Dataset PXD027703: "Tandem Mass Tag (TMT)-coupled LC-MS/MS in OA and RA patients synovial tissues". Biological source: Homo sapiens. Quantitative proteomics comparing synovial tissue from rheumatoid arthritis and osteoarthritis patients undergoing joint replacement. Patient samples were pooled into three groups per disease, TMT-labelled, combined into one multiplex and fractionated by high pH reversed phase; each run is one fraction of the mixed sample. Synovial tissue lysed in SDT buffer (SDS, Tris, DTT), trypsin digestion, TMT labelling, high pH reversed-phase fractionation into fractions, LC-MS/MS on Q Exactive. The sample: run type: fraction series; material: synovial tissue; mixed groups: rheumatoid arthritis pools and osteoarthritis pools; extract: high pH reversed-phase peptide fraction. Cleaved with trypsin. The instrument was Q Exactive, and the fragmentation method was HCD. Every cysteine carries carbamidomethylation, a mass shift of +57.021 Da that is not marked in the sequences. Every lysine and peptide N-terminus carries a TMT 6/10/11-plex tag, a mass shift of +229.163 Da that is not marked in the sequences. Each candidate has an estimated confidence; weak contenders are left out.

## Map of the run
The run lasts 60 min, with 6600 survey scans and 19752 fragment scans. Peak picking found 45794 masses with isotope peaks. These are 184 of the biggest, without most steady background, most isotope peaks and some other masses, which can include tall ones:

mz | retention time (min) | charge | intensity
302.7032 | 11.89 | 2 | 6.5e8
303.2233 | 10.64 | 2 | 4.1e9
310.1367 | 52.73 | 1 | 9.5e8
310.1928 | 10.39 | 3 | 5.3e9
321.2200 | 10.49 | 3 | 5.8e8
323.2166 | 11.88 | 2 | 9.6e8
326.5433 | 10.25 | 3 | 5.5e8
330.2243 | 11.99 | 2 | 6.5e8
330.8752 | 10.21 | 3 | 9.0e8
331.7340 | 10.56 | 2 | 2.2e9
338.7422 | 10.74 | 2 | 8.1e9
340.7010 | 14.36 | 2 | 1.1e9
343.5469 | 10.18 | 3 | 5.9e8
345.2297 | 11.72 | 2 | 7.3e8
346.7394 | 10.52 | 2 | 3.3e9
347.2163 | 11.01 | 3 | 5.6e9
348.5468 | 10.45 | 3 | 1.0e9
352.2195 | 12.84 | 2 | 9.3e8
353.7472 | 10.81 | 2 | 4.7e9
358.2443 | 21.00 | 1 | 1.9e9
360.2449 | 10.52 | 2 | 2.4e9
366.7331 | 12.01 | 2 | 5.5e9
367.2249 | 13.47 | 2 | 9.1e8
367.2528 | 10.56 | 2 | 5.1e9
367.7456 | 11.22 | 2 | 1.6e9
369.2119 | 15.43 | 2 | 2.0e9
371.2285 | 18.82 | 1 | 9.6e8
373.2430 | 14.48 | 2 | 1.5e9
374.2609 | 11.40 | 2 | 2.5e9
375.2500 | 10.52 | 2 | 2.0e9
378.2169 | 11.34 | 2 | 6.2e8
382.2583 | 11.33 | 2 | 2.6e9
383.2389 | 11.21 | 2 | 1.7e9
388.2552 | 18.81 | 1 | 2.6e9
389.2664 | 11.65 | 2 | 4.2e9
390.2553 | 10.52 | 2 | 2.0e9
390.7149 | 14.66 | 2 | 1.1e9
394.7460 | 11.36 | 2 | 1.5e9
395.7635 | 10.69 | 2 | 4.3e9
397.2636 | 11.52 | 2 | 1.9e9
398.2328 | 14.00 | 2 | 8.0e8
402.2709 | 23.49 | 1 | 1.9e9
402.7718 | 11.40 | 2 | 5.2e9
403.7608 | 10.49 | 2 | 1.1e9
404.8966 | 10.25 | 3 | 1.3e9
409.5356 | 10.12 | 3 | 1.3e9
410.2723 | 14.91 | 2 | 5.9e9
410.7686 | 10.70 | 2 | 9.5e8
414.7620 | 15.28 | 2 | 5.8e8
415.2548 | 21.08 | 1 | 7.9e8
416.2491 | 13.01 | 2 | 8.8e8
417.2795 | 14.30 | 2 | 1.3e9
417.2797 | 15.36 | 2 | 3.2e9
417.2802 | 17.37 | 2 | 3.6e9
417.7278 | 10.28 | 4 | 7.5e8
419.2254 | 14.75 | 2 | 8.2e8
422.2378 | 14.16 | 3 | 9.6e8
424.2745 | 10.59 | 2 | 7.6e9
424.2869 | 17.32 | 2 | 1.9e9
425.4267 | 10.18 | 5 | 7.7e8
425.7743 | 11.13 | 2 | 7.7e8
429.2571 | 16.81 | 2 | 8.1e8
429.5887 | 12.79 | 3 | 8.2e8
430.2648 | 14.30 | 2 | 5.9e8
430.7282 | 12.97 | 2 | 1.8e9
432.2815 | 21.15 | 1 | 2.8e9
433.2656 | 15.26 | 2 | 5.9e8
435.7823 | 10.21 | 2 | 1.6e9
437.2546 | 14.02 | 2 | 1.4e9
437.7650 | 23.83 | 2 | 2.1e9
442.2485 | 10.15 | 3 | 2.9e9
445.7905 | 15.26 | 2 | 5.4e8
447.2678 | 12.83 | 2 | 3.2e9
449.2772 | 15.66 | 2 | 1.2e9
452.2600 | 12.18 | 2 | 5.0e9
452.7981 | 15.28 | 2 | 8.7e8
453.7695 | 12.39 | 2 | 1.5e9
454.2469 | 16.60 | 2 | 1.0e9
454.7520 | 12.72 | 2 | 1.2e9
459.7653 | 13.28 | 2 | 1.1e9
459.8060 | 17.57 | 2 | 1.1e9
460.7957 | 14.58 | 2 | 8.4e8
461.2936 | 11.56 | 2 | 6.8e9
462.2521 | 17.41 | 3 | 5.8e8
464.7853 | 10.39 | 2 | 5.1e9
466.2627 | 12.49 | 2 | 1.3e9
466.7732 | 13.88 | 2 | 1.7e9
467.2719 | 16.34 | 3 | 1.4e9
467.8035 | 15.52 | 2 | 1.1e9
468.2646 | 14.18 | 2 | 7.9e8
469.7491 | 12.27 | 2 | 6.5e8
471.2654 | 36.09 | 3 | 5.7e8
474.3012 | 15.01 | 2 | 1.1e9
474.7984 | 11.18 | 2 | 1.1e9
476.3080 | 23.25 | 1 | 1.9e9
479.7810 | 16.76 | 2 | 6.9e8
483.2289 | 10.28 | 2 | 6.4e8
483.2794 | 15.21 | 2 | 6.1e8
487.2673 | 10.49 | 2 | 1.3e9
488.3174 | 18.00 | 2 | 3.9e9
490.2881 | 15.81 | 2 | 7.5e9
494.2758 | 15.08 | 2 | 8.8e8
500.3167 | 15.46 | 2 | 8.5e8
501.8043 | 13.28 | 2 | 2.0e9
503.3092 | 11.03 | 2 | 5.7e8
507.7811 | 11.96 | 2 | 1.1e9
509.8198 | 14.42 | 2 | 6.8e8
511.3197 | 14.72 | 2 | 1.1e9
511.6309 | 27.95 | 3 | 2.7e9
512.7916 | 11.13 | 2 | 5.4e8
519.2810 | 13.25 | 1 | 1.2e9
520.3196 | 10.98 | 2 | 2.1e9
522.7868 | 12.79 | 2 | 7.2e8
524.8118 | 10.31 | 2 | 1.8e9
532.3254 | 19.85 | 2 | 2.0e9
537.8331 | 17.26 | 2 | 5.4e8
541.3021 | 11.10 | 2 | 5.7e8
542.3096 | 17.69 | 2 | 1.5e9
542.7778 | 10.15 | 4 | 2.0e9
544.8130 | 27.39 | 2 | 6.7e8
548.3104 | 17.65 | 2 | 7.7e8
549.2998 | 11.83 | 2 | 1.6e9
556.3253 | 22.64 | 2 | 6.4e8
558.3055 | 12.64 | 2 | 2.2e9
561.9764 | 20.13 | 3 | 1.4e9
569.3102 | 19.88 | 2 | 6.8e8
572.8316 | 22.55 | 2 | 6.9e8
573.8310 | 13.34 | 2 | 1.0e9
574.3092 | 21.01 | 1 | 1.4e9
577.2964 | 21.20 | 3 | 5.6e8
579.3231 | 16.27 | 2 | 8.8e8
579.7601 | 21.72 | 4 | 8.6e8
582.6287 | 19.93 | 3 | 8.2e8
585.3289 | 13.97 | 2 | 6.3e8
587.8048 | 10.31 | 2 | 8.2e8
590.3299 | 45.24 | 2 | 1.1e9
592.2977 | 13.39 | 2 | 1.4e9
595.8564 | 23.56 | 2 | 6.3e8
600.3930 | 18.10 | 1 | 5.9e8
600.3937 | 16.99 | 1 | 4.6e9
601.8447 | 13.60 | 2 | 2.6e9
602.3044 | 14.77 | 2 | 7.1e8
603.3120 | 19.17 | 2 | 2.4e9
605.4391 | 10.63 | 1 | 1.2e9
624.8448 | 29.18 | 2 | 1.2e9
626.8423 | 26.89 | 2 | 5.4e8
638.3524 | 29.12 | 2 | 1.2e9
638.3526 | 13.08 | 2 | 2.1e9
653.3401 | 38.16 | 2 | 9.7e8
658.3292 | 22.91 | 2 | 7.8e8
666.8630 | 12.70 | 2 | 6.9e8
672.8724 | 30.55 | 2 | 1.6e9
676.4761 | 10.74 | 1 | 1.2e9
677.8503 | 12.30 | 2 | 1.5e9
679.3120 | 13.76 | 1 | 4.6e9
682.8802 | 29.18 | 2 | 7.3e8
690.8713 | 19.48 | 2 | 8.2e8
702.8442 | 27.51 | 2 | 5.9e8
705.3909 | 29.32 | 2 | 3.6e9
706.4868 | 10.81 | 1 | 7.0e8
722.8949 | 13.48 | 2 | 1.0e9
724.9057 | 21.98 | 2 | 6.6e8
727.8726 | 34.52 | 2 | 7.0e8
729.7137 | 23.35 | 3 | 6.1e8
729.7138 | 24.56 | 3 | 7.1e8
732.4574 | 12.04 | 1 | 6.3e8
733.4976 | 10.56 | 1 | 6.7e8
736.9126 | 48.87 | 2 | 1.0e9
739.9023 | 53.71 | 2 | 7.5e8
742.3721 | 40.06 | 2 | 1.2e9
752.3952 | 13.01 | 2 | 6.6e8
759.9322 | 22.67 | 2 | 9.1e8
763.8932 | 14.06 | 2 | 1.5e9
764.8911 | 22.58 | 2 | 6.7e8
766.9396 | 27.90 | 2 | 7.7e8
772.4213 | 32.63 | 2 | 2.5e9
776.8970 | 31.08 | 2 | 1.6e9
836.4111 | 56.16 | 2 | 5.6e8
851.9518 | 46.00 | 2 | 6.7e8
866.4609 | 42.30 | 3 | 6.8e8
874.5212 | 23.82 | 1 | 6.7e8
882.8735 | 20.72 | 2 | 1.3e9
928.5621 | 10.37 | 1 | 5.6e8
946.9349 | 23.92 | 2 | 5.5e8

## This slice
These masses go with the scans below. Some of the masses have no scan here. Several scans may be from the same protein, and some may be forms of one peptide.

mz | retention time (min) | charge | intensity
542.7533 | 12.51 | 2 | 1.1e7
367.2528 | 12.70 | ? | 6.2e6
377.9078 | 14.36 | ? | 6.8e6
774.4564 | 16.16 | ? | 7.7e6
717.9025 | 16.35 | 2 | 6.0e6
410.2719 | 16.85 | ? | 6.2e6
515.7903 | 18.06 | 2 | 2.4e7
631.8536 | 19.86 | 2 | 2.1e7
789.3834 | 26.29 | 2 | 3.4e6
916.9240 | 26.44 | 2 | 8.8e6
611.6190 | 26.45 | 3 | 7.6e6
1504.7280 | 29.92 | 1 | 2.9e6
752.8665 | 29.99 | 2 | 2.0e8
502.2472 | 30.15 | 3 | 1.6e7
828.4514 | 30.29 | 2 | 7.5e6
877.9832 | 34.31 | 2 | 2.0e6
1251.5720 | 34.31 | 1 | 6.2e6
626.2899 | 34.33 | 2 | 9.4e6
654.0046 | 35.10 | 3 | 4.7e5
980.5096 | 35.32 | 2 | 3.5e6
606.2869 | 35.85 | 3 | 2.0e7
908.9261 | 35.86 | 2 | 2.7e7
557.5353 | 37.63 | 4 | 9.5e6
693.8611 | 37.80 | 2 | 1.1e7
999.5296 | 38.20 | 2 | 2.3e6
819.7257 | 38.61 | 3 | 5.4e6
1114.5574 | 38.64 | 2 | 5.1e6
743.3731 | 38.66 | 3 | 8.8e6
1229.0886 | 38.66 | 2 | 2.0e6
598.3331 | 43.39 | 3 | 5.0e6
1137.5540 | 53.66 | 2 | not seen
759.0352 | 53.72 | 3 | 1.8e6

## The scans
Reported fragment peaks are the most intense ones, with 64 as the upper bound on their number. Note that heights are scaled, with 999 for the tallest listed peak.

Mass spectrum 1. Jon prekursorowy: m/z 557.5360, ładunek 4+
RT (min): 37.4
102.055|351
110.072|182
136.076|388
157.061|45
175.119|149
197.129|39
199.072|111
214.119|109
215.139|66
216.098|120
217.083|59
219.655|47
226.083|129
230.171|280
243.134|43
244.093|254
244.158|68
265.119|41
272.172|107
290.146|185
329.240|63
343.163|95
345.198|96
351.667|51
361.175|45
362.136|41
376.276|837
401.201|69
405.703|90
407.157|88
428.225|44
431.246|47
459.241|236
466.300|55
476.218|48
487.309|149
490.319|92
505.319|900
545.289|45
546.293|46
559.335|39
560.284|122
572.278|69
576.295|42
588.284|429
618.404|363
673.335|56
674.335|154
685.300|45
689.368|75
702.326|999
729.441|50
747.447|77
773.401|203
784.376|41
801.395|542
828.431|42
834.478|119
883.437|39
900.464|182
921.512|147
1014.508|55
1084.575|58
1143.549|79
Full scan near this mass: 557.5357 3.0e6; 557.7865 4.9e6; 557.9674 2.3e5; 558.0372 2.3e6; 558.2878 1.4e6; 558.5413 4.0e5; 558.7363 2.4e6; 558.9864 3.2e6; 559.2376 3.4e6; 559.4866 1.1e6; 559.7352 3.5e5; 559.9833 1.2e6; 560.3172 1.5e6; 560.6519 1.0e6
Proposed peptide: DNENVVNEYSSELEK
Probability correct: 0.99
Protein: Fibrinogen beta chain (FGB, P02675)
Peaks accounted for: 376.28: y1 +K | 505.32: y2 +E | 618.40: y3 +L | 747.45: y4 +E | 834.48: y5 +S | 921.51: y6 +S | 1084.58: y7 +Y | 345.20: b1 +D | 459.24: b2 +N | 588.28: b3 +E | 702.33: b4 +N | 801.40: b5 +V | 900.46: b6 +V | 1014.51: b7 +N | 1143.55: b8 +E | 487.31: y2-18 | 244.16: y2-18^2 | 729.44: y4-18 | 685.30: b4-17 | 784.38: b5-17 | 883.44: b6-17 | 431.25: a2 | 560.28: a3 | 674.34: a4 | 773.40: a5 | 199.07: internal SE-18 | 214.12: internal NV | 215.14: internal EL-28 | 216.10: internal NE-28 | 217.08: internal SE | 226.08: internal NE-18 | 243.13: internal EL | 244.09: internal NE | 343.16: internal ENV | 407.16: internal NEY | 102.06: immonium E | 136.08: immonium Y | 230.17: whole tag

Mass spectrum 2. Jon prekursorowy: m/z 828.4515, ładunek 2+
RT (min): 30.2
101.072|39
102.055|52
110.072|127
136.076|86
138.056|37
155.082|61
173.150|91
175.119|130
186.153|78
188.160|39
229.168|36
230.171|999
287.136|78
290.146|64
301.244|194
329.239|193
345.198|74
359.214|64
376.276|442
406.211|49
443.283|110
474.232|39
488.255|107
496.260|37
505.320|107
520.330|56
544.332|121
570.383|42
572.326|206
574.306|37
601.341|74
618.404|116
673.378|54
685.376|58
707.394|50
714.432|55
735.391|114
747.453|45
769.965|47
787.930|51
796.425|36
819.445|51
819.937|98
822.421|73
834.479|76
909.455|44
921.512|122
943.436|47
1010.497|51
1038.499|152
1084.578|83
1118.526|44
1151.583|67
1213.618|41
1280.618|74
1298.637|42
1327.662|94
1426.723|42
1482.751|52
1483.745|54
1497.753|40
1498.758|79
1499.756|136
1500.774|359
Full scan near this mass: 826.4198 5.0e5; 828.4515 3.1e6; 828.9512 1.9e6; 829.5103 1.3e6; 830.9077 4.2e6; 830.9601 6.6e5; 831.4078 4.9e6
Relative to scan 1, this peptide measures about 571.23 Da lighter. Recurring here: that scan's y1, y2, y3, y4, y5, y6 and y7. Moved by the same mass: that scan's b6 to 329.24 (b1 here), b7 to 443.28 (b2 here), b8 to 572.33 (b3 here).
Proposed peptide: VNEYSSELEK
Probability correct: 0.99
Protein: Fibrinogen beta chain (FGB, P02675)
Peaks accounted for: 376.28: y1 +K | 505.32: y2 +E | 618.40: y3 +L | 747.45: y4 +E | 834.48: y5 +S | 921.51: y6 +S | 1084.58: y7 +Y | 1213.62: y8 +E | 1327.66: y9 +N | 329.24: b1 +V | 443.28: b2 +N | 572.33: b3 +E | 735.39: b4 +Y | 822.42: b5 +S | 909.46: b6 +S | 1038.50: b7 +E | 1151.58: b8 +L | 1280.62: b9 +E | 301.24: a1 | 544.33: a3 | 707.39: a4 | 1010.50: a7 | 819.45: parent-18^2 | 819.94: parent-17^2 | 102.06: immonium E | 136.08: immonium Y | 230.17: whole tag

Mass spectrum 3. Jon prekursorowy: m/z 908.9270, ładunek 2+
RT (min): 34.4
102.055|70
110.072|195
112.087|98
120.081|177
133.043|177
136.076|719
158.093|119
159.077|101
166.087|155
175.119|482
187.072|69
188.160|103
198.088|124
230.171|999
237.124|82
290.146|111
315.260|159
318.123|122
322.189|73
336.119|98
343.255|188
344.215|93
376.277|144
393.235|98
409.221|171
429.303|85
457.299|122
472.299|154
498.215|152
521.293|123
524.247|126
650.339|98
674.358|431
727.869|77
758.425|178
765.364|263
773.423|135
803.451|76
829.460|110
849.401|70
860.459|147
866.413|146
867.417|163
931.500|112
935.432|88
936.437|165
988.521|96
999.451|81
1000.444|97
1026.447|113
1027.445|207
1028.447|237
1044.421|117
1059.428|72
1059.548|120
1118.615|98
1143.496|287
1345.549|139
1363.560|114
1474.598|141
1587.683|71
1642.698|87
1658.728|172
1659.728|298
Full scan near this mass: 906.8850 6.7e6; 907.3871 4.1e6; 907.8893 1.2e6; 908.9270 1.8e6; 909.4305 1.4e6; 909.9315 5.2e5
Proposed peptide: LESDVSAQMEYCR
Probability correct: 0.99
Protein: Fibrinogen beta chain (FGB, P02675)
Peaks accounted for: 175.12: y1 +R | 498.22: y3 +YC | 1044.42: y8 | 1143.50: y9 +V | 1345.55: y11 +SD | 1474.60: y12 +E | 343.26: b1 +L | 472.30: b2 +E | 674.36: b4 +SD | 773.42: b5 +V | 860.46: b6 +S | 931.50: b7 +A | 1059.55: b8 +Q | 158.09: y1-17 | 318.12: y2-17 | 315.26: a1 | 102.06: immonium E | 112.09: immonium R-17 | 133.04: immonium C(cam) | 136.08: immonium Y | 230.17: whole tag

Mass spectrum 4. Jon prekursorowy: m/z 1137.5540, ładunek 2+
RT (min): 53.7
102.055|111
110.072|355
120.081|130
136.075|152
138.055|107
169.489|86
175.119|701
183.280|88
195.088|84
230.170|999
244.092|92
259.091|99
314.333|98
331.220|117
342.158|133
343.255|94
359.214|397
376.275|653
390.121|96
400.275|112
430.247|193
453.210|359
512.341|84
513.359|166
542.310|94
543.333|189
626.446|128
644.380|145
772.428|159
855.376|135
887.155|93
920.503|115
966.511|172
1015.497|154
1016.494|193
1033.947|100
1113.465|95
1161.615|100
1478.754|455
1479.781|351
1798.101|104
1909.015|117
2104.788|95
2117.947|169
Proposed peptide: EALTQFIEEESLSDYDR
Probability correct: 0.99
Protein: Ferry endosomal RAB5 effector complex subunit 3 (FERRY3, Q9NQ89)
Peaks accounted for: 175.12: y1 +R | 453.21: y3 +YD | 855.38: y7 | 1113.47: y9 +EE | 359.21: b1 +E | 430.25: b2 +A | 543.33: b3 +L | 644.38: b4 +T | 772.43: b5 +Q | 1161.62: b8 +FIE | 331.22: a1 | 102.06: immonium E | 120.08: immonium F | 136.08: immonium Y | 230.17: whole tag

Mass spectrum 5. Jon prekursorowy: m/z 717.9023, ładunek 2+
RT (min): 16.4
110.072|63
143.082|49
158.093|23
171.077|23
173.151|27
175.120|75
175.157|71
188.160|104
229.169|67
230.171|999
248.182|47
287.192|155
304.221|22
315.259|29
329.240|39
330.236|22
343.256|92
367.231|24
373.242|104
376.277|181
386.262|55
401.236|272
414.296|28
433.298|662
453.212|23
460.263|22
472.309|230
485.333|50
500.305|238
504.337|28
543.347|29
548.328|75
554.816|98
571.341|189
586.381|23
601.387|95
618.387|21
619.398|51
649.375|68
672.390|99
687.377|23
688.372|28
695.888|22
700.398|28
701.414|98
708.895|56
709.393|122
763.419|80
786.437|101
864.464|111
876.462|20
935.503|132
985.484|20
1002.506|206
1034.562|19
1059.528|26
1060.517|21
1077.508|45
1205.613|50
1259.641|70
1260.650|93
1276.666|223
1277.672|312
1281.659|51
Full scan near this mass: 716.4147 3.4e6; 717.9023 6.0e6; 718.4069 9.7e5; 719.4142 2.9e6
Proposed peptide: GNVATNTDGK
Probability correct: 0.99
Protein: Fibrinogen beta chain (FGB, P02675)
Peaks accounted for: 376.28: y1 +K | 433.30: y2 +G | 548.33: y3 +D | 649.38: y4 +T | 763.42: y5 +N | 864.46: y6 +T | 935.50: y7 +A | 1034.56: y8 +V | 287.19: b1 +G | 401.24: b2 +N | 500.31: b3 +V | 571.34: b4 +A | 672.39: b5 +T | 786.44: b6 +N | 1002.51: b8 +TD | 1059.53: b9 +G | 985.48: b8-17 | 373.24: a2 | 472.31: a3 | 543.35: a4 | 708.90: parent-18^2 | 709.39: parent-17^2 | 230.17: whole tag

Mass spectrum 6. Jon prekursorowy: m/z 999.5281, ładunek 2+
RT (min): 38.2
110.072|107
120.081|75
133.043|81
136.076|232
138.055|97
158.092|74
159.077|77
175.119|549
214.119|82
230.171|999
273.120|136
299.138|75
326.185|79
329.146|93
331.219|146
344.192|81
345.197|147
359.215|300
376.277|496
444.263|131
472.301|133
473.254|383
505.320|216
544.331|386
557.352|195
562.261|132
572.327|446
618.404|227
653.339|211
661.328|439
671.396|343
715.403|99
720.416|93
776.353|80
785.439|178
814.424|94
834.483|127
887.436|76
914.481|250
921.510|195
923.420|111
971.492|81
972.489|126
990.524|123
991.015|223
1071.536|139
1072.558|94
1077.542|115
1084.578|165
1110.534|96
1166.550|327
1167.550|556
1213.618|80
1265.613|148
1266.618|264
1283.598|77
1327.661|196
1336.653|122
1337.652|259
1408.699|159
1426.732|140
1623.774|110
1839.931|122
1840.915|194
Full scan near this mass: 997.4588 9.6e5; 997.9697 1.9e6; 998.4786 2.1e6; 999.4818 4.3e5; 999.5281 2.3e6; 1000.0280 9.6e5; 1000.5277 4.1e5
Against scan 1, the neutral mass is about 229.07 Da lighter. Recurring here: scan 1's y1, y2, y3, y5, y6 and y7. Shifted by that mass: that scan's b3 to 359.22 (b1 here), b4 to 473.25 (b2 here), b5 to 572.33 (b3 here), b6 to 671.40 (b4 here), b7 to 785.44 (b5 here).
Proposed peptide: ENVVNEYSSELEK
Probability correct: 0.99
Protein: Fibrinogen beta chain (FGB, P02675)
Peaks accounted for: 376.28: y1 +K | 505.32: y2 +E | 618.40: y3 +L | 834.48: y5 +SE | 921.51: y6 +S | 1084.58: y7 +Y | 1213.62: y8 +E | 1327.66: y9 +N | 1426.73: y10 +V | 359.22: b1 +E | 473.25: b2 +N | 572.33: b3 +V | 671.40: b4 +V | 785.44: b5 +N | 914.48: b6 +E | 1077.54: b7 +Y | 331.22: a1 | 544.33: a3 | 990.52: parent-18^2 | 991.02: parent-17^2 | 214.12: internal NV | 136.08: immonium Y | 230.17: whole tag

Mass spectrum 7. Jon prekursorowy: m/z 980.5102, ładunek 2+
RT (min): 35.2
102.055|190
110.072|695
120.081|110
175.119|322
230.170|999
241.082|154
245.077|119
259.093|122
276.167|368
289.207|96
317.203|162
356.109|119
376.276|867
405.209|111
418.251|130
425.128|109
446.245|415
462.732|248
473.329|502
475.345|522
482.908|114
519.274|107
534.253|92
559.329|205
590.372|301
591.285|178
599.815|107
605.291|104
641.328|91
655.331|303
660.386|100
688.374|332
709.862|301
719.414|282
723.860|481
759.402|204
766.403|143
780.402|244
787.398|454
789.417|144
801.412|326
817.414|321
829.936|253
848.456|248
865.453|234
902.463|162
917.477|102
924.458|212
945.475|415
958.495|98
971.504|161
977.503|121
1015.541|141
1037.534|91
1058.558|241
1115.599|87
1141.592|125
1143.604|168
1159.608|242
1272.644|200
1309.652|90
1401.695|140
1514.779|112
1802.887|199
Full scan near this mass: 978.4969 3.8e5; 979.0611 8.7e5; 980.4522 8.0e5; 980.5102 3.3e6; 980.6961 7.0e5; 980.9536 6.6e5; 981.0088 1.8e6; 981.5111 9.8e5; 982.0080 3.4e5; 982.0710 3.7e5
Proposed peptide: SELEEQLTPVAEETR
Probability correct: 0.99
Protein: Apolipoprotein E (APOE, P02649)
Peaks accounted for: 175.12: y1 +R | 276.17: y2 +T | 405.21: y3 +E | 534.25: y4 +E | 605.29: y5 +A | 801.41: y7 +PV | 902.46: y8 +T | 1015.54: y9 +L | 1143.60: y10 +Q | 1272.64: y11 +E | 1401.70: y12 +E | 1514.78: y13 +L | 317.20: b1 +S | 446.25: b2 +E | 559.33: b3 +L | 688.37: b4 +E | 817.41: b5 +E | 945.48: b6 +Q | 1058.56: b7 +L | 1159.61: b8 +T | 1141.59: b8-18 | 289.21: a1 | 418.25: a2 | 789.42: a5 | 917.48: a6 | 971.50: parent-18^2 | 102.06: immonium E | 230.17: whole tag

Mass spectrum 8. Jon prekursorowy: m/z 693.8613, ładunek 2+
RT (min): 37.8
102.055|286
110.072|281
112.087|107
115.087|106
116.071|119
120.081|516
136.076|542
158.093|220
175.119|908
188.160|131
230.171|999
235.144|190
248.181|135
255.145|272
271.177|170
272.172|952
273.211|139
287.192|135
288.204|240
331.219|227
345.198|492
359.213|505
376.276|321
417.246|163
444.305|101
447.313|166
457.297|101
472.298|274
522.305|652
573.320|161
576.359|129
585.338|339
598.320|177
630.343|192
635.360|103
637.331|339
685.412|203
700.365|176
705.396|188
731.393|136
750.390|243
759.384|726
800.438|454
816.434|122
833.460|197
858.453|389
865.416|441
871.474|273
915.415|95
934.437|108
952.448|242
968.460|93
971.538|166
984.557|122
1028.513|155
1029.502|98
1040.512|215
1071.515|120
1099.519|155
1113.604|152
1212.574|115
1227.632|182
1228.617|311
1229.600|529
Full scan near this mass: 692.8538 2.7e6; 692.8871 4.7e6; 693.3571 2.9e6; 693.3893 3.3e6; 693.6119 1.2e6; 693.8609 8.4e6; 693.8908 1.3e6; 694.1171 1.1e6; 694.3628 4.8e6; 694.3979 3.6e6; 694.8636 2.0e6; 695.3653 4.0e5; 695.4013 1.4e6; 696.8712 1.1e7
Proposed peptide: EIYDDSFIR
Probability correct: 0.99
Protein: UDP-glucose:glycoprotein glucosyltransferase 1 (UGGT1, Q9NYU2)
Peaks accounted for: 175.12: y1 +R | 288.20: y2 +I | 522.31: y4 +SF | 637.33: y5 +D | 915.42: y7 +YD | 1028.51: y8 +I | 359.21: b1 +E | 472.30: b2 +I | 635.36: b3 +Y | 750.39: b4 +D | 865.42: b5 +D | 952.45: b6 +S | 1099.52: b7 +F | 158.09: y1-17 | 271.18: y2-17 | 934.44: b6-18 | 331.22: a1 | 444.31: a2 | 1071.52: a7 | 102.06: immonium E | 112.09: immonium R-17 | 120.08: immonium F | 136.08: immonium Y | 230.17: whole tag

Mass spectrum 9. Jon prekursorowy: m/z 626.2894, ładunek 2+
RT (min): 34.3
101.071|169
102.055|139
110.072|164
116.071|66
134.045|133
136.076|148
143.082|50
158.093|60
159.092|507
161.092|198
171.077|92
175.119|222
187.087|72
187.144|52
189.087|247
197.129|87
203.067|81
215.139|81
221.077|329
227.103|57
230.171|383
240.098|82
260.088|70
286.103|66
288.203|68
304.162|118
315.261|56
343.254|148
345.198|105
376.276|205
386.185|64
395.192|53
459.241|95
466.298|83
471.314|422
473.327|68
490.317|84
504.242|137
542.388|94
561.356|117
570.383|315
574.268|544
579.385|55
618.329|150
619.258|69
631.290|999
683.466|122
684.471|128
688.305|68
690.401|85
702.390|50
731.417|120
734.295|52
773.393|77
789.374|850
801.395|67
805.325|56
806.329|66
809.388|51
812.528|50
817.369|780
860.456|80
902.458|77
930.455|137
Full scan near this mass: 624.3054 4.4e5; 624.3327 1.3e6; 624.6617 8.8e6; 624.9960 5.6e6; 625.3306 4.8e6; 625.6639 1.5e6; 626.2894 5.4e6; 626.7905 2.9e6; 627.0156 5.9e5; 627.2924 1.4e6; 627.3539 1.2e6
Proposed peptide: DNDGWLTSD
Probability correct: 0.99
Protein: Fibrinogen beta chain (FGB, P02675)
Peaks accounted for: 134.05: y1 +D | 221.08: y2 +S | 345.20: b1 +D | 459.24: b2 +N | 574.27: b3 +D | 631.29: b4 +G | 817.37: b5 +W | 930.46: b6 +L | 203.07: y2-18 | 789.37: a5 | 902.46: a6 | 159.09: immonium W | 230.17: whole tag

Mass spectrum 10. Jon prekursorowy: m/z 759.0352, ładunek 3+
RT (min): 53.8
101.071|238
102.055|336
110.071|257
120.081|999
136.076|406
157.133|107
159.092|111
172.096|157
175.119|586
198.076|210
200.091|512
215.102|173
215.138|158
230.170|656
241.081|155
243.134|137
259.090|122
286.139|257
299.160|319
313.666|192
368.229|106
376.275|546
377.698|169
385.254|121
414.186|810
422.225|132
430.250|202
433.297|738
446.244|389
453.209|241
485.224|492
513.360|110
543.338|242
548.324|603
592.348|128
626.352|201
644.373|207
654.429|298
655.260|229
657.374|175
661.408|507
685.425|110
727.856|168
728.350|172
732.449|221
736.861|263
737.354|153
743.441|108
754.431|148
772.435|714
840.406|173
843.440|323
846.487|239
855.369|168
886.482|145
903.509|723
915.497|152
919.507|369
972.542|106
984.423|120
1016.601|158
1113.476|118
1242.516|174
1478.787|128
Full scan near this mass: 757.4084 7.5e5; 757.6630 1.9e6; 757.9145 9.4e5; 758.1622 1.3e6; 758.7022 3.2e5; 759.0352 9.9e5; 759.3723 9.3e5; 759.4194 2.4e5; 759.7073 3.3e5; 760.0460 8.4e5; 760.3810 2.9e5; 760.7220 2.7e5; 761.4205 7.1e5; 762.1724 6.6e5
Proposed peptide: EALTQFIEEESLSDYDR via the M+1 peak
Probability correct: 0.99
Protein: Ferry endosomal RAB5 effector complex subunit 3 (FERRY3, Q9NQ89)
Peaks accounted for: 175.12: y1 +R | 453.21: y3 +YD | 655.26: y5 +SD | 855.37: y7 +SL | 984.42: y8 +E | 1113.48: y9 +E | 1242.52: y10 +E | 430.25: b2 +EA | 543.34: b3 +L | 644.37: b4 +T | 772.44: b5 +Q | 919.51: b6 +F | 754.43: b5-18 | 101.07: immonium Q | 102.06: immonium E | 120.08: immonium F | 136.08: immonium Y | 230.17: whole tag

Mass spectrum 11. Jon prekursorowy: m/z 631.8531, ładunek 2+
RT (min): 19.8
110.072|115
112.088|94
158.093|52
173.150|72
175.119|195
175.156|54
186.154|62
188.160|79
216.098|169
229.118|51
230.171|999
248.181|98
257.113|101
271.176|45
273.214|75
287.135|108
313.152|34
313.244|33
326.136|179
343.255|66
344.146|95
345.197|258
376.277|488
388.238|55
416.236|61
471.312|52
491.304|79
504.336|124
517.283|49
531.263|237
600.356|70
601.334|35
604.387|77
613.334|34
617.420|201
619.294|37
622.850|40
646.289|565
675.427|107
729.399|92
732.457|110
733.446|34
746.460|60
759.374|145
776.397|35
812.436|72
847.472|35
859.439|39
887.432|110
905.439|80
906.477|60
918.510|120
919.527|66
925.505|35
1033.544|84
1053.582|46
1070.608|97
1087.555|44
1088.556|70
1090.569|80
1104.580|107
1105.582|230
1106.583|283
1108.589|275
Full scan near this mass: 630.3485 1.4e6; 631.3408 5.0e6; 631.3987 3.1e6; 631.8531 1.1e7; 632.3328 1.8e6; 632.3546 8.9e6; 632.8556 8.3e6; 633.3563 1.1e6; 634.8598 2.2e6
Proposed peptide: DADDLQK
Probability correct: 0.99
Protein: Apolipoprotein E (APOE, P02649)
Peaks accounted for: 376.28: y1 +K | 504.34: y2 +Q | 617.42: y3 +L | 847.47: y5 +DD | 918.51: y6 +A | 345.20: b1 +D | 416.24: b2 +A | 531.26: b3 +D | 646.29: b4 +D | 759.37: b5 +L | 887.43: b6 +Q | 388.24: a2 | 859.44: a6 | 622.85: parent-18^2 | 344.15: internal DDL | 230.17: whole tag

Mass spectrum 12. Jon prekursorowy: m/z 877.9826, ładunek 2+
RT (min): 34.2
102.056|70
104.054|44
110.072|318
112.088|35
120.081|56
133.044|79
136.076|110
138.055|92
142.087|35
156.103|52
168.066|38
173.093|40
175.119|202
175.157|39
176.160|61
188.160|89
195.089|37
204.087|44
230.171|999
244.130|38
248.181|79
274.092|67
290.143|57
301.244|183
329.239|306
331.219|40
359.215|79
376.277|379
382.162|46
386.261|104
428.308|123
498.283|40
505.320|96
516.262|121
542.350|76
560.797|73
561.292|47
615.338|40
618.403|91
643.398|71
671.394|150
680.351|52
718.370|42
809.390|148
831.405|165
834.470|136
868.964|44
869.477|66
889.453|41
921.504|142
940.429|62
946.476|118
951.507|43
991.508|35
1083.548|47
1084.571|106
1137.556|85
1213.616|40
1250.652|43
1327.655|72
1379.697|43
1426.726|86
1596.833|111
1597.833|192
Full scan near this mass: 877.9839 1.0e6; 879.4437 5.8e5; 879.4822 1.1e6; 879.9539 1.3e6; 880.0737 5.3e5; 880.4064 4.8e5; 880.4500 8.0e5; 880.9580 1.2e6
Against scan 2, the neutral mass is about 99.06 Da heavier. Recurring here: scan 2's b1, y1, y2, y3, y7, y8 and y9. Moved by the same mass: scan 2's b2 to 542.35 (b3 here), b3 to 671.39 (b4 here), b7 to 1137.56 (b8 here), b8 to 1250.65 (b9 here), b9 to 1379.70 (b10 here).
Proposed peptide: VVNEYSSELEK
Probability correct: 0.99
Protein: Fibrinogen beta chain (FGB, P02675)
Peaks accounted for: 376.28: y1 +K | 505.32: y2 +E | 618.40: y3 +L | 1084.57: y7 | 1213.62: y8 +E | 1327.66: y9 +N | 1426.73: y10 +V | 329.24: b1 +V | 428.31: b2 +V | 542.35: b3 +N | 671.39: b4 +E | 1137.56: b8 | 1250.65: b9 +L | 1379.70: b10 +E | 301.24: a1 | 643.40: a4 | 869.48: parent-17^2 | 102.06: immonium E | 136.08: immonium Y | 230.17: whole tag

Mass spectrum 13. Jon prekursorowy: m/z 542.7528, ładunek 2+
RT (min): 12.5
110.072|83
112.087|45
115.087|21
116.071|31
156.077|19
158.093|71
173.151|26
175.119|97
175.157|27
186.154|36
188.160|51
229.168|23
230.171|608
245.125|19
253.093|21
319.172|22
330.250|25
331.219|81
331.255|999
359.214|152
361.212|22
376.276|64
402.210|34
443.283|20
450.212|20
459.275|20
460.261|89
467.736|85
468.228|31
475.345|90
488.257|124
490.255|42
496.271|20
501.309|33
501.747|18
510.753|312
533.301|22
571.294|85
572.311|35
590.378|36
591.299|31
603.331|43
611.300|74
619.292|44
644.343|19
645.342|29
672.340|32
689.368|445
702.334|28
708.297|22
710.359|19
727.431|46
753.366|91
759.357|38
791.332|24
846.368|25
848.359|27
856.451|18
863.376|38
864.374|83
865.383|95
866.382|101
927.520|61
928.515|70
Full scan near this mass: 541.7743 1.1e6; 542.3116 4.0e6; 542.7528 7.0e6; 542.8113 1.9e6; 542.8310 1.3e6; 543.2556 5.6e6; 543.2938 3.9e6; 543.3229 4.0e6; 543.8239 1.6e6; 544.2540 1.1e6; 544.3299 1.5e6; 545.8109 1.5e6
Proposed peptide: MEEM[Oxidation]GSR
Probability correct: 0.85
Alternative assignments: none of these (0.15)
Protein: Apolipoprotein E (APOE, P02649)
Peaks accounted for: 175.12: y1 +R | 319.17: y3 +GS | 361.21: b1 +M | 490.26: b2 +E | 619.29: b3 +E | 158.09: y1-17 | 245.13: y2-17 | 402.21: y4-64 | 702.33: b4-64 | 759.36: b5-64 | 591.30: a3 | 510.75: parent-64^2 | 112.09: immonium R-17 | 230.17: whole tag

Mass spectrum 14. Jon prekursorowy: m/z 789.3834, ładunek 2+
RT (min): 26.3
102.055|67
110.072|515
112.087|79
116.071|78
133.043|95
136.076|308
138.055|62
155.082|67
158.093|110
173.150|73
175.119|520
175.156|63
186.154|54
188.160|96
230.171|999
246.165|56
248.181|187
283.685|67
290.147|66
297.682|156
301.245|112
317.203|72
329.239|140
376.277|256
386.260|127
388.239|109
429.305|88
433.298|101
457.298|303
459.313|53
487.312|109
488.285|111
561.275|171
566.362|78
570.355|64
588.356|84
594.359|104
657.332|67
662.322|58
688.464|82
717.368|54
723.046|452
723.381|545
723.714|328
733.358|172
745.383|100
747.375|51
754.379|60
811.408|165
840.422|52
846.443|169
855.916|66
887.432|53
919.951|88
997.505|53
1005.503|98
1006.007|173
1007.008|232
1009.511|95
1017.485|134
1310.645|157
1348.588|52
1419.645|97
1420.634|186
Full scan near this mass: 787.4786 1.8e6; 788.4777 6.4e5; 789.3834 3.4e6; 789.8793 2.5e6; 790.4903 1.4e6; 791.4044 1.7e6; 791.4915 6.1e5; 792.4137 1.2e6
Proposed peptide: SEDTALYYCAR
Probability correct: 0.90
Peaks accounted for: 175.12: y1 +R | 1017.49: y8 | 317.20: b1 +S | 561.28: b3 +ED | 662.32: b4 +T | 733.36: b5 +A | 846.44: b6 +L | 1009.51: b7 +Y | 158.09: y1-17 | 102.06: immonium E | 112.09: immonium R-17 | 133.04: immonium C(cam) | 136.08: immonium Y | 230.17: whole tag

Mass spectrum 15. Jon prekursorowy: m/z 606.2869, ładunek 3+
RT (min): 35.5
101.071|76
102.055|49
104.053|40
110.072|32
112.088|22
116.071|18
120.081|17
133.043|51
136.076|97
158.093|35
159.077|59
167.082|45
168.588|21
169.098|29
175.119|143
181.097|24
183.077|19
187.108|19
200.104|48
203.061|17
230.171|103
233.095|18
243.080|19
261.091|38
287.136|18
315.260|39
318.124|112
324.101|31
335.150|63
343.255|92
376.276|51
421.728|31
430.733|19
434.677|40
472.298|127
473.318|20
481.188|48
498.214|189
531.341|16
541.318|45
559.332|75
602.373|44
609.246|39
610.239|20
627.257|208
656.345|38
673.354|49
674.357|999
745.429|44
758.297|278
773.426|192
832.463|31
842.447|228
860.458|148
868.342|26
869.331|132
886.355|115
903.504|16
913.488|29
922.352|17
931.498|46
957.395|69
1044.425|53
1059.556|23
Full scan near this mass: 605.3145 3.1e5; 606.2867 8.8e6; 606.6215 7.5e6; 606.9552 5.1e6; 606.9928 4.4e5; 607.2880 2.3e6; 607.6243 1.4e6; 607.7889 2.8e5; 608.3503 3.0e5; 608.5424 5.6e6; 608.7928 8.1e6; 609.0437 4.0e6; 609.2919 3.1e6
The same neutral mass as scan 3, in a different charge state. The peaks in common include scan 3's b4, b5, b6, b7, b8, y1, y3 and y8.
Proposed peptide: LESDVSAQMEYCR
Probability correct: 0.99
Protein: Fibrinogen beta chain (FGB, P02675)
Peaks accounted for: 175.12: y1 +R | 335.15: y2 +C | 498.21: y3 +Y | 627.26: y4 +E | 758.30: y5 +M | 886.36: y6 +Q | 957.40: y7 +A | 1044.43: y8 +S | 343.26: b1 +L | 472.30: b2 +E | 559.33: b3 +S | 674.36: b4 +D | 773.43: b5 +V | 860.46: b6 +S | 931.50: b7 +A | 1059.56: b8 +Q | 158.09: y1-17 | 318.12: y2-17 | 481.19: y3-17 | 609.25: y4-18 | 868.34: y6-18 | 869.33: y6-17 | 434.68: y6-18^2 | 541.32: b3-18 | 656.35: b4-18 | 842.45: b6-18 | 913.49: b7-18 | 315.26: a1 | 531.34: a3 | 745.43: a5 | 832.46: a6 | 903.50: a7 | 159.08: internal SA | 169.10: internal VS-18 | 187.11: internal VS | 200.10: internal AQ | 233.10: internal ME-28 | 243.08: internal ME-18 | 261.09: internal ME | 287.14: internal SAQ | 324.10: internal YC | 101.07: immonium Q | 102.06: immonium E | 104.05: immonium M | 112.09: immonium R-17 | 133.04: immonium C(cam) | 136.08: immonium Y | 230.17: whole tag

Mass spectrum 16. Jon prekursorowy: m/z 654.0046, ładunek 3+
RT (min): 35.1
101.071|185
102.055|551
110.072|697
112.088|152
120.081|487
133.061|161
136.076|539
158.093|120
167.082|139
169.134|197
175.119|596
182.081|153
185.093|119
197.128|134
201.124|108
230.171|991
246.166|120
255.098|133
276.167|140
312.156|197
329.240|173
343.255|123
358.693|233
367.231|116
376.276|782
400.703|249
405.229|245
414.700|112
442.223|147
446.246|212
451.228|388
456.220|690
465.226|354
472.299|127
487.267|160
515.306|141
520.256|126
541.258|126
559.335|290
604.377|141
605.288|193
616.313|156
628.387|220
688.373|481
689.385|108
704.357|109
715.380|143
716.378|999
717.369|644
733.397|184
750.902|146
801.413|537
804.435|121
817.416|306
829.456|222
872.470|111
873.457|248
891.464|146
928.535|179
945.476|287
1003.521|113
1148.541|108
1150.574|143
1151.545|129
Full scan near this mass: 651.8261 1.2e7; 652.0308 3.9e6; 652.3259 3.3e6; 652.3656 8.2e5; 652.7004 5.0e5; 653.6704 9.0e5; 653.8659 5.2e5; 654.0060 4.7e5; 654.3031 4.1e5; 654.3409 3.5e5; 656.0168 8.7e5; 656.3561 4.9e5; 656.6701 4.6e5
The same neutral mass as scan 7, in a different charge state and at about the same time. The peaks in common include scan 7's b3, b4, b5, b6, y1, y2, y5 and y7.
Proposed peptide: SELEEQLTPVAEETR
Probability correct: 0.90
Protein: Apolipoprotein E (APOE, P02649)
Peaks accounted for: 175.12: y1 +R | 276.17: y2 +T | 605.29: y5 +AEE | 704.36: y6 +V | 801.41: y7 +P | 446.25: b2 +SE | 559.34: b3 +L | 688.37: b4 +E | 817.42: b5 +E | 945.48: b6 +Q | 158.09: y1-17 | 101.07: immonium Q | 102.06: immonium E | 112.09: immonium R-17 | 230.17: whole tag

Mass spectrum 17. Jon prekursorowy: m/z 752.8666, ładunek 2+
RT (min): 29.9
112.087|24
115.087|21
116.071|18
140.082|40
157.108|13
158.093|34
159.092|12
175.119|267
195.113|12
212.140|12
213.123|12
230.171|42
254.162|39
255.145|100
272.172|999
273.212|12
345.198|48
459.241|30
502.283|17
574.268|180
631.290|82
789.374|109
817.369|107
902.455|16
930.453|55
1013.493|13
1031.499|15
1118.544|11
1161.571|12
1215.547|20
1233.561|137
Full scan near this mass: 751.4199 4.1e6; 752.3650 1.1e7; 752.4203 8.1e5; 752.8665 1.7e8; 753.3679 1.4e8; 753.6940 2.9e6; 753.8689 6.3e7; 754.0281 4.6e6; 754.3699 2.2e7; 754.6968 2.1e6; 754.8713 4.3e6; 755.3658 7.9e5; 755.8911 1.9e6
Relative to scan 9, the neutral mass is about 253.15 Da heavier. Shared peaks include scan 9's b1, b2, b3, b4, b5 and b6.
Proposed peptide: DNDGWLTSDPR
Probability correct: 0.99
Protein: Fibrinogen beta chain (FGB, P02675)
Peaks accounted for: 175.12: y1 +R | 272.17: y2 +P | 345.20: b1 +D | 459.24: b2 +N | 574.27: b3 +D | 631.29: b4 +G | 817.37: b5 +W | 930.45: b6 +L | 1031.50: b7 +T | 1118.54: b8 +S | 1233.56: b9 +D | 157.11: y1-18 | 158.09: y1-17 | 254.16: y2-18 | 255.15: y2-17 | 1013.49: b7-18 | 1215.55: b9-18 | 789.37: a5 | 902.46: a6 | 112.09: immonium R-17 | 159.09: immonium W | 230.17: whole tag

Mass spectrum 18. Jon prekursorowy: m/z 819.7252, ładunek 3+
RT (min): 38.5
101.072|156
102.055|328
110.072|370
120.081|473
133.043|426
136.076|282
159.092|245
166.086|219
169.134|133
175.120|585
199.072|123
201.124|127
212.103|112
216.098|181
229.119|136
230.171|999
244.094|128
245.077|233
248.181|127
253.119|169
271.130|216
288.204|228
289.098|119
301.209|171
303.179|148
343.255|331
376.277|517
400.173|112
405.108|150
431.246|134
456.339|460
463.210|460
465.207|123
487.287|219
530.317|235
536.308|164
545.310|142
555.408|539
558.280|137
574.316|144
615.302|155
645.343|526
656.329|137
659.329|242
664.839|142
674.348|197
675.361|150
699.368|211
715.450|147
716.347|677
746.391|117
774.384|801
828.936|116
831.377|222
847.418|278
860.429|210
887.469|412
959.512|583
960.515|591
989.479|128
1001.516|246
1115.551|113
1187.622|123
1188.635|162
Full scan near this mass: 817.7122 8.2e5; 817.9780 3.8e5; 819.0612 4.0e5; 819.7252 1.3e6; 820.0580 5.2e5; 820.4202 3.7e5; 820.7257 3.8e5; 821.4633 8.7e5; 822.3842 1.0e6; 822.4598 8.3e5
Proposed peptide: NSVDELNNNVEAVSQTSSSSF
Probability correct: 0.90
Protein: Fibrinogen beta chain (FGB, P02675)
Peaks accounted for: 166.09: y1 +F | 253.12: y2 +S | 431.25: b2 +NS | 530.32: b3 +V | 645.34: b4 +D | 774.38: b5 +E | 887.47: b6 +L | 1001.52: b7 +N | 1115.55: b8 +N | 746.39: a5 | 101.07: immonium Q | 102.06: immonium E | 120.08: immonium F | 230.17: whole tag

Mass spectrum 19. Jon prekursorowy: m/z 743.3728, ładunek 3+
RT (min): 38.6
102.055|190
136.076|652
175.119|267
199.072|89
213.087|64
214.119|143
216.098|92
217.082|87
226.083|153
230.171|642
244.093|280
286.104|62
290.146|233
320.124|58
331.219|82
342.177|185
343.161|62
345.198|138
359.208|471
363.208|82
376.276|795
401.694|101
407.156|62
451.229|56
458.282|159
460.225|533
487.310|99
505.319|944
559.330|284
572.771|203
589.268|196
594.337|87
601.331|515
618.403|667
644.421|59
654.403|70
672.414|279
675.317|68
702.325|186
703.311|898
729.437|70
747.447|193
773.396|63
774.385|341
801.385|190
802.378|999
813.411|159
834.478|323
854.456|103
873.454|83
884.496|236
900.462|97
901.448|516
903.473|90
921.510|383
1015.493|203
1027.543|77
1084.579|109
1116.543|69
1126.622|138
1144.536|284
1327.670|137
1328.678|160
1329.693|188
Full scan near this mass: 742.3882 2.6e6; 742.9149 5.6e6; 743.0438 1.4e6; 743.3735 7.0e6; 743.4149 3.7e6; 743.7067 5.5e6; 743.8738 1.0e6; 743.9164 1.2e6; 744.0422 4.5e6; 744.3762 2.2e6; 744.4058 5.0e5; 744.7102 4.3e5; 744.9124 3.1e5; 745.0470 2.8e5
Against scan 1, the neutral mass is about 0.98 Da heavier. The peaks in common include scan 1's b1, y1, y2, y3, y4, y5, y6 and y7. Shifted by that mass: that scan's b2 to 460.23, b3 to 589.27, b4 to 703.31, b5 to 802.38, b6 to 901.45.
Proposed peptide: DN[Deamidated]ENVVNEYSSELEK
Probability correct: 0.99
Protein: Fibrinogen beta chain (FGB, P02675)
Peaks accounted for: 376.28: y1 +K | 505.32: y2 +E | 618.40: y3 +L | 747.45: y4 +E | 834.48: y5 +S | 921.51: y6 +S | 1084.58: y7 +Y | 1327.67: y9 +NE | 345.20: b1 +D | 460.23: b2 +N[Deamidated] | 589.27: b3 +E | 703.31: b4 +N | 802.38: b5 +V | 901.45: b6 +V | 1015.49: b7 +N | 1144.54: b8 +E | 487.31: y2-18 | 729.44: y4-18 | 675.32: a4 | 774.39: a5 | 873.45: a6 | 1116.54: a8 | 199.07: internal SE-18 | 214.12: internal NV | 216.10: internal EN-28 | 217.08: internal SE | 226.08: internal EN-18 | 244.09: internal EN | 343.16: internal ENV | 407.16: internal NEY | 102.06: immonium E | 136.08: immonium Y | 230.17: whole tag | 1328.68: y9+i | 1329.69: y9+2i

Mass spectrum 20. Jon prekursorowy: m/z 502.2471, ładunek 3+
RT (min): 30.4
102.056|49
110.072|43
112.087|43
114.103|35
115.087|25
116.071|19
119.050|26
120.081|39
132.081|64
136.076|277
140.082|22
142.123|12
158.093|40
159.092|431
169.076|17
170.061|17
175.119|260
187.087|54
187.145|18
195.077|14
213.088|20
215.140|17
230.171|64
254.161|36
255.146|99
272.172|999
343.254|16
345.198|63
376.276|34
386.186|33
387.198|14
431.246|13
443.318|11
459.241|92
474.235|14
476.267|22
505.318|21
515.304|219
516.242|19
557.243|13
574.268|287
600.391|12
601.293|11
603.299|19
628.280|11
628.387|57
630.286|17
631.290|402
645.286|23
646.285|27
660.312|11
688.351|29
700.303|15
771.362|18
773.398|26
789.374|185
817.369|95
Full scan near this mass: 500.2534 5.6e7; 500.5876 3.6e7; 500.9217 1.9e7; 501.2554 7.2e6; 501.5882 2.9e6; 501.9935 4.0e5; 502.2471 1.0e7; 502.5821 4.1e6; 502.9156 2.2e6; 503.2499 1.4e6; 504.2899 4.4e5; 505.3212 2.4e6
Same neutral mass as scan 17, in a different charge state. Shared peaks include that scan's b1, b2, b3, b4, b5, y1 and y2.
Proposed peptide: DNDGWLTSDPR
Probability correct: 0.99
Protein: Fibrinogen beta chain (FGB, P02675)
Peaks accounted for: 175.12: y1 +R | 272.17: y2 +P | 387.20: y3 +D | 474.24: y4 +S | 345.20: b1 +D | 459.24: b2 +N | 574.27: b3 +D | 631.29: b4 +G | 817.37: b5 +W | 158.09: y1-17 | 254.16: y2-18 | 255.15: y2-17 | 557.24: b3-17 | 431.25: a2 | 603.30: a4 | 789.37: a5 | 187.15: internal LT-28 | 213.09: internal DP | 215.14: internal LT | 112.09: immonium R-17 | 159.09: immonium W | 230.17: whole tag

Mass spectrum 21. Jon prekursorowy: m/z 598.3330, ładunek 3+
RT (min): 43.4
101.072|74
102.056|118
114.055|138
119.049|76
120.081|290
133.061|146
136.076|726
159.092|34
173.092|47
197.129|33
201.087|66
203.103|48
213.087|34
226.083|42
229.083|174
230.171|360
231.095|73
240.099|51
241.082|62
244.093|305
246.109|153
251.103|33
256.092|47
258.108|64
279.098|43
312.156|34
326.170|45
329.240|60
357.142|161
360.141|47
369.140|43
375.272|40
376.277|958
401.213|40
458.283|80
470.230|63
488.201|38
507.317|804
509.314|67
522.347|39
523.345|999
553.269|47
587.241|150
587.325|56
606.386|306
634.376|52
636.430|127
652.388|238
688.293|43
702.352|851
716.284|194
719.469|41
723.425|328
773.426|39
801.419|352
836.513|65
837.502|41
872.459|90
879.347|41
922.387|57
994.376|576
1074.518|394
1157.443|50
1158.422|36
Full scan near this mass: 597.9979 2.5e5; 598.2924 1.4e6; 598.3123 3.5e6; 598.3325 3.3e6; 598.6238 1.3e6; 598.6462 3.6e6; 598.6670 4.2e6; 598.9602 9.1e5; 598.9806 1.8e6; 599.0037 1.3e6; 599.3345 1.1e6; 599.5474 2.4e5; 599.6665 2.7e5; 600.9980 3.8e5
Proposed peptide: VEEDVASDLVMK
Probability correct: 0.99
Protein: UDP-glucose:glycoprotein glucosyltransferase 1 (UGGT1, Q9NYU2)
Peaks accounted for: 376.28: y1 +K | 507.32: y2 +M | 606.39: y3 +V | 719.47: y4 +L | 329.24: b1 +V | 458.28: b2 +E | 587.33: b3 +E | 702.35: b4 +D | 801.42: b5 +V | 872.46: b6 +A | 1074.52: b8 +SD | 773.43: a5 | 102.06: immonium E | 230.17: whole tag

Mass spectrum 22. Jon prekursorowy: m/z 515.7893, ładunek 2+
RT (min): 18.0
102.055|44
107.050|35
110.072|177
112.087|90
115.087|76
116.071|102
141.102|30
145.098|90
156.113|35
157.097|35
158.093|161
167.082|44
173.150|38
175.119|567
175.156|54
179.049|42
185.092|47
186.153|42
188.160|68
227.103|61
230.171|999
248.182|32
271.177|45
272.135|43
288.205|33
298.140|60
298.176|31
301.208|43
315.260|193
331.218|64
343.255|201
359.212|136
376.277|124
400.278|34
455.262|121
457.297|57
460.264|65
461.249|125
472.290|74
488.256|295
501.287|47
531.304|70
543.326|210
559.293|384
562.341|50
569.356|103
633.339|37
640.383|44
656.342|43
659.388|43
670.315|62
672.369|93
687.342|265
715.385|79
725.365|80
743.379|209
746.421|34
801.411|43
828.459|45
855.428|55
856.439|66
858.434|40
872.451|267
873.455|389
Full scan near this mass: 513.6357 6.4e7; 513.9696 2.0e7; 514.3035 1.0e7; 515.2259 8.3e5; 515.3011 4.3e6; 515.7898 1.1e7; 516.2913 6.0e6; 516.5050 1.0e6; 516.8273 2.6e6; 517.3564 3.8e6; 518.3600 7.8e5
Proposed peptide: EEAPSLR
Probability correct: 0.99
Protein: Fibrinogen beta chain (FGB, P02675)
Peaks accounted for: 175.12: y1 +R | 288.21: y2 +L | 472.29: y4 +PS | 543.33: y5 +A | 672.37: y6 +E | 359.21: b1 +E | 488.26: b2 +E | 559.29: b3 +A | 656.34: b4 +P | 743.38: b5 +S | 158.09: y1-17 | 271.18: y2-17 | 455.26: y4-17 | 725.37: b5-18 | 331.22: a1 | 460.26: a2 | 531.30: a3 | 715.39: a5 | 298.14: internal EAP | 298.18: internal PSL | 102.06: immonium E | 112.09: immonium R-17 | 230.17: whole tag

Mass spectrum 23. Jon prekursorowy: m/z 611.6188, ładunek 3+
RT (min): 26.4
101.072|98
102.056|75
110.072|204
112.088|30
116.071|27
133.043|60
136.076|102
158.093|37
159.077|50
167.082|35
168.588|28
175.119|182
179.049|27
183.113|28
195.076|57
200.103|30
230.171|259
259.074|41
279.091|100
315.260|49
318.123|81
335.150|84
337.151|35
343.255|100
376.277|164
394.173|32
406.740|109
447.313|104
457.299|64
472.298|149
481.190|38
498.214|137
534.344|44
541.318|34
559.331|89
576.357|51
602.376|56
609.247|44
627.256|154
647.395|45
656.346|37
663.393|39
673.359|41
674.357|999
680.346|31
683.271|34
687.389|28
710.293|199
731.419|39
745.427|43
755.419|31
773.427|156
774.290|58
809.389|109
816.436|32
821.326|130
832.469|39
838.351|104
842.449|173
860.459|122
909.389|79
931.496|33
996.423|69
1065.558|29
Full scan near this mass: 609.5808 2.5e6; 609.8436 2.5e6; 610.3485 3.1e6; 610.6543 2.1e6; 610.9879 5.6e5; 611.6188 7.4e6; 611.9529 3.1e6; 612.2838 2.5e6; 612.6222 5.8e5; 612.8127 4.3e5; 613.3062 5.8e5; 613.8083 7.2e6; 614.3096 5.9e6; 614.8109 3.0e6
Relative to scan 3, the neutral mass is about 16.00 Da heavier. Recurring here: scan 3's b1, b2, b4, b5, b6, b7, y1 and y3.
Proposed peptide: LESDVSAQM[Oxidation]EYCR
Probability correct: 0.99
Protein: Fibrinogen beta chain (FGB, P02675)
Peaks accounted for: 175.12: y1 +R | 335.15: y2 +C | 498.21: y3 +Y | 627.26: y4 +E | 774.29: y5 +M[Oxidation] | 343.26: b1 +L | 472.30: b2 +E | 559.33: b3 +S | 674.36: b4 +D | 773.43: b5 +V | 860.46: b6 +S | 931.50: b7 +A | 158.09: y1-17 | 318.12: y2-17 | 481.19: y3-17 | 609.25: y4-18 | 710.29: y5-64 | 838.35: y6-64 | 909.39: y7-64 | 996.42: y8-64 | 541.32: b3-18 | 656.35: b4-18 | 755.42: b5-18 | 842.45: b6-18 | 315.26: a1 | 745.43: a5 | 832.47: a6 | 159.08: internal SA | 200.10: internal AQ | 101.07: immonium Q | 102.06: immonium E | 112.09: immonium R-17 | 133.04: immonium C(cam) | 136.08: immonium Y | 230.17: whole tag

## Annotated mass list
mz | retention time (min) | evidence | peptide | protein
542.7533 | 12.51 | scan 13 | MEEM[Oxidation]GSR | APOE
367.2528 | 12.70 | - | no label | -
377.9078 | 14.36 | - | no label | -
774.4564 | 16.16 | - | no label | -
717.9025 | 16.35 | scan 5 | GNVATNTDGK | FGB
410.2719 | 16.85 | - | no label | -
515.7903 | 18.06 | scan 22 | EEAPSLR | FGB
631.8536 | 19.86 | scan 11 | DADDLQK | APOE
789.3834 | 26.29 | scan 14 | SEDTALYYCAR | -
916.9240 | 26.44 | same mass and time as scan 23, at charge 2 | LESDVSAQM[Oxidation]EYCR | FGB
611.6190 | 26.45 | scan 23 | LESDVSAQM[Oxidation]EYCR | FGB
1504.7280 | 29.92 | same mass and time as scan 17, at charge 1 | DNDGWLTSDPR | FGB
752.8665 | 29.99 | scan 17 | DNDGWLTSDPR | FGB
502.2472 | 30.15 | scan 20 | DNDGWLTSDPR | FGB
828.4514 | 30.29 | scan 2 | VNEYSSELEK | FGB
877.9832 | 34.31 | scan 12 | VVNEYSSELEK | FGB
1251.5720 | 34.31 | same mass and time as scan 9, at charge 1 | DNDGWLTSD | FGB
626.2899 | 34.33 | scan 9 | DNDGWLTSD | FGB
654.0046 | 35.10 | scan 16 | SELEEQLTPVAEETR | APOE
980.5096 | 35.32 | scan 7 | SELEEQLTPVAEETR | APOE
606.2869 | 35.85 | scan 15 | LESDVSAQMEYCR | FGB
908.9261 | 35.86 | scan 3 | LESDVSAQMEYCR | FGB
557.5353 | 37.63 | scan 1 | DNENVVNEYSSELEK | FGB
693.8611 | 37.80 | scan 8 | EIYDDSFIR | UGGT1
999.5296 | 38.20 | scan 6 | ENVVNEYSSELEK | FGB
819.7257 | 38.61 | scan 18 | NSVDELNNNVEAVSQTSSSSF | FGB
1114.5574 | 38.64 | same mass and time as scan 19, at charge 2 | DN[Deamidated]ENVVNEYSSELEK | FGB
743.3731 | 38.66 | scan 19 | DN[Deamidated]ENVVNEYSSELEK | FGB
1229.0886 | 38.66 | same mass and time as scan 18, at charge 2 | NSVDELNNNVEAVSQTSSSSF | FGB
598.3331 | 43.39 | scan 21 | VEEDVASDLVMK | UGGT1
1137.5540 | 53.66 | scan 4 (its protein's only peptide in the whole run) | EALTQFIEEESLSDYDR | FERRY3 (rests on one peptide)
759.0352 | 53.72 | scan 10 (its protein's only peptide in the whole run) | EALTQFIEEESLSDYDR via the M+1 peak | FERRY3 (rests on one peptide)

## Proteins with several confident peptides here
- Scans 1, 2, 3, 5, 6, 9, 12, 15, 17, 18, 19, 20, 22 and 23: 10 peptides of Fibrinogen beta chain (FGB, P02675). These scans cover residues 54-60, 125-145, 164-178, 212-224, 304-313 and 411-421 of its 491 residues.
- Scans 7, 11, 13 and 16: 3 peptides of Apolipoprotein E (APOE, P02649). These scans cover residues 94-108, 169-175 and 236-242 of its 317 residues.
- Scans 8 and 21: 2 peptides of UDP-glucose:glycoprotein glucosyltransferase 1 (UGGT1, Q9NYU2). These scans cover residues 751-759 and 938-949 of its 1555 residues.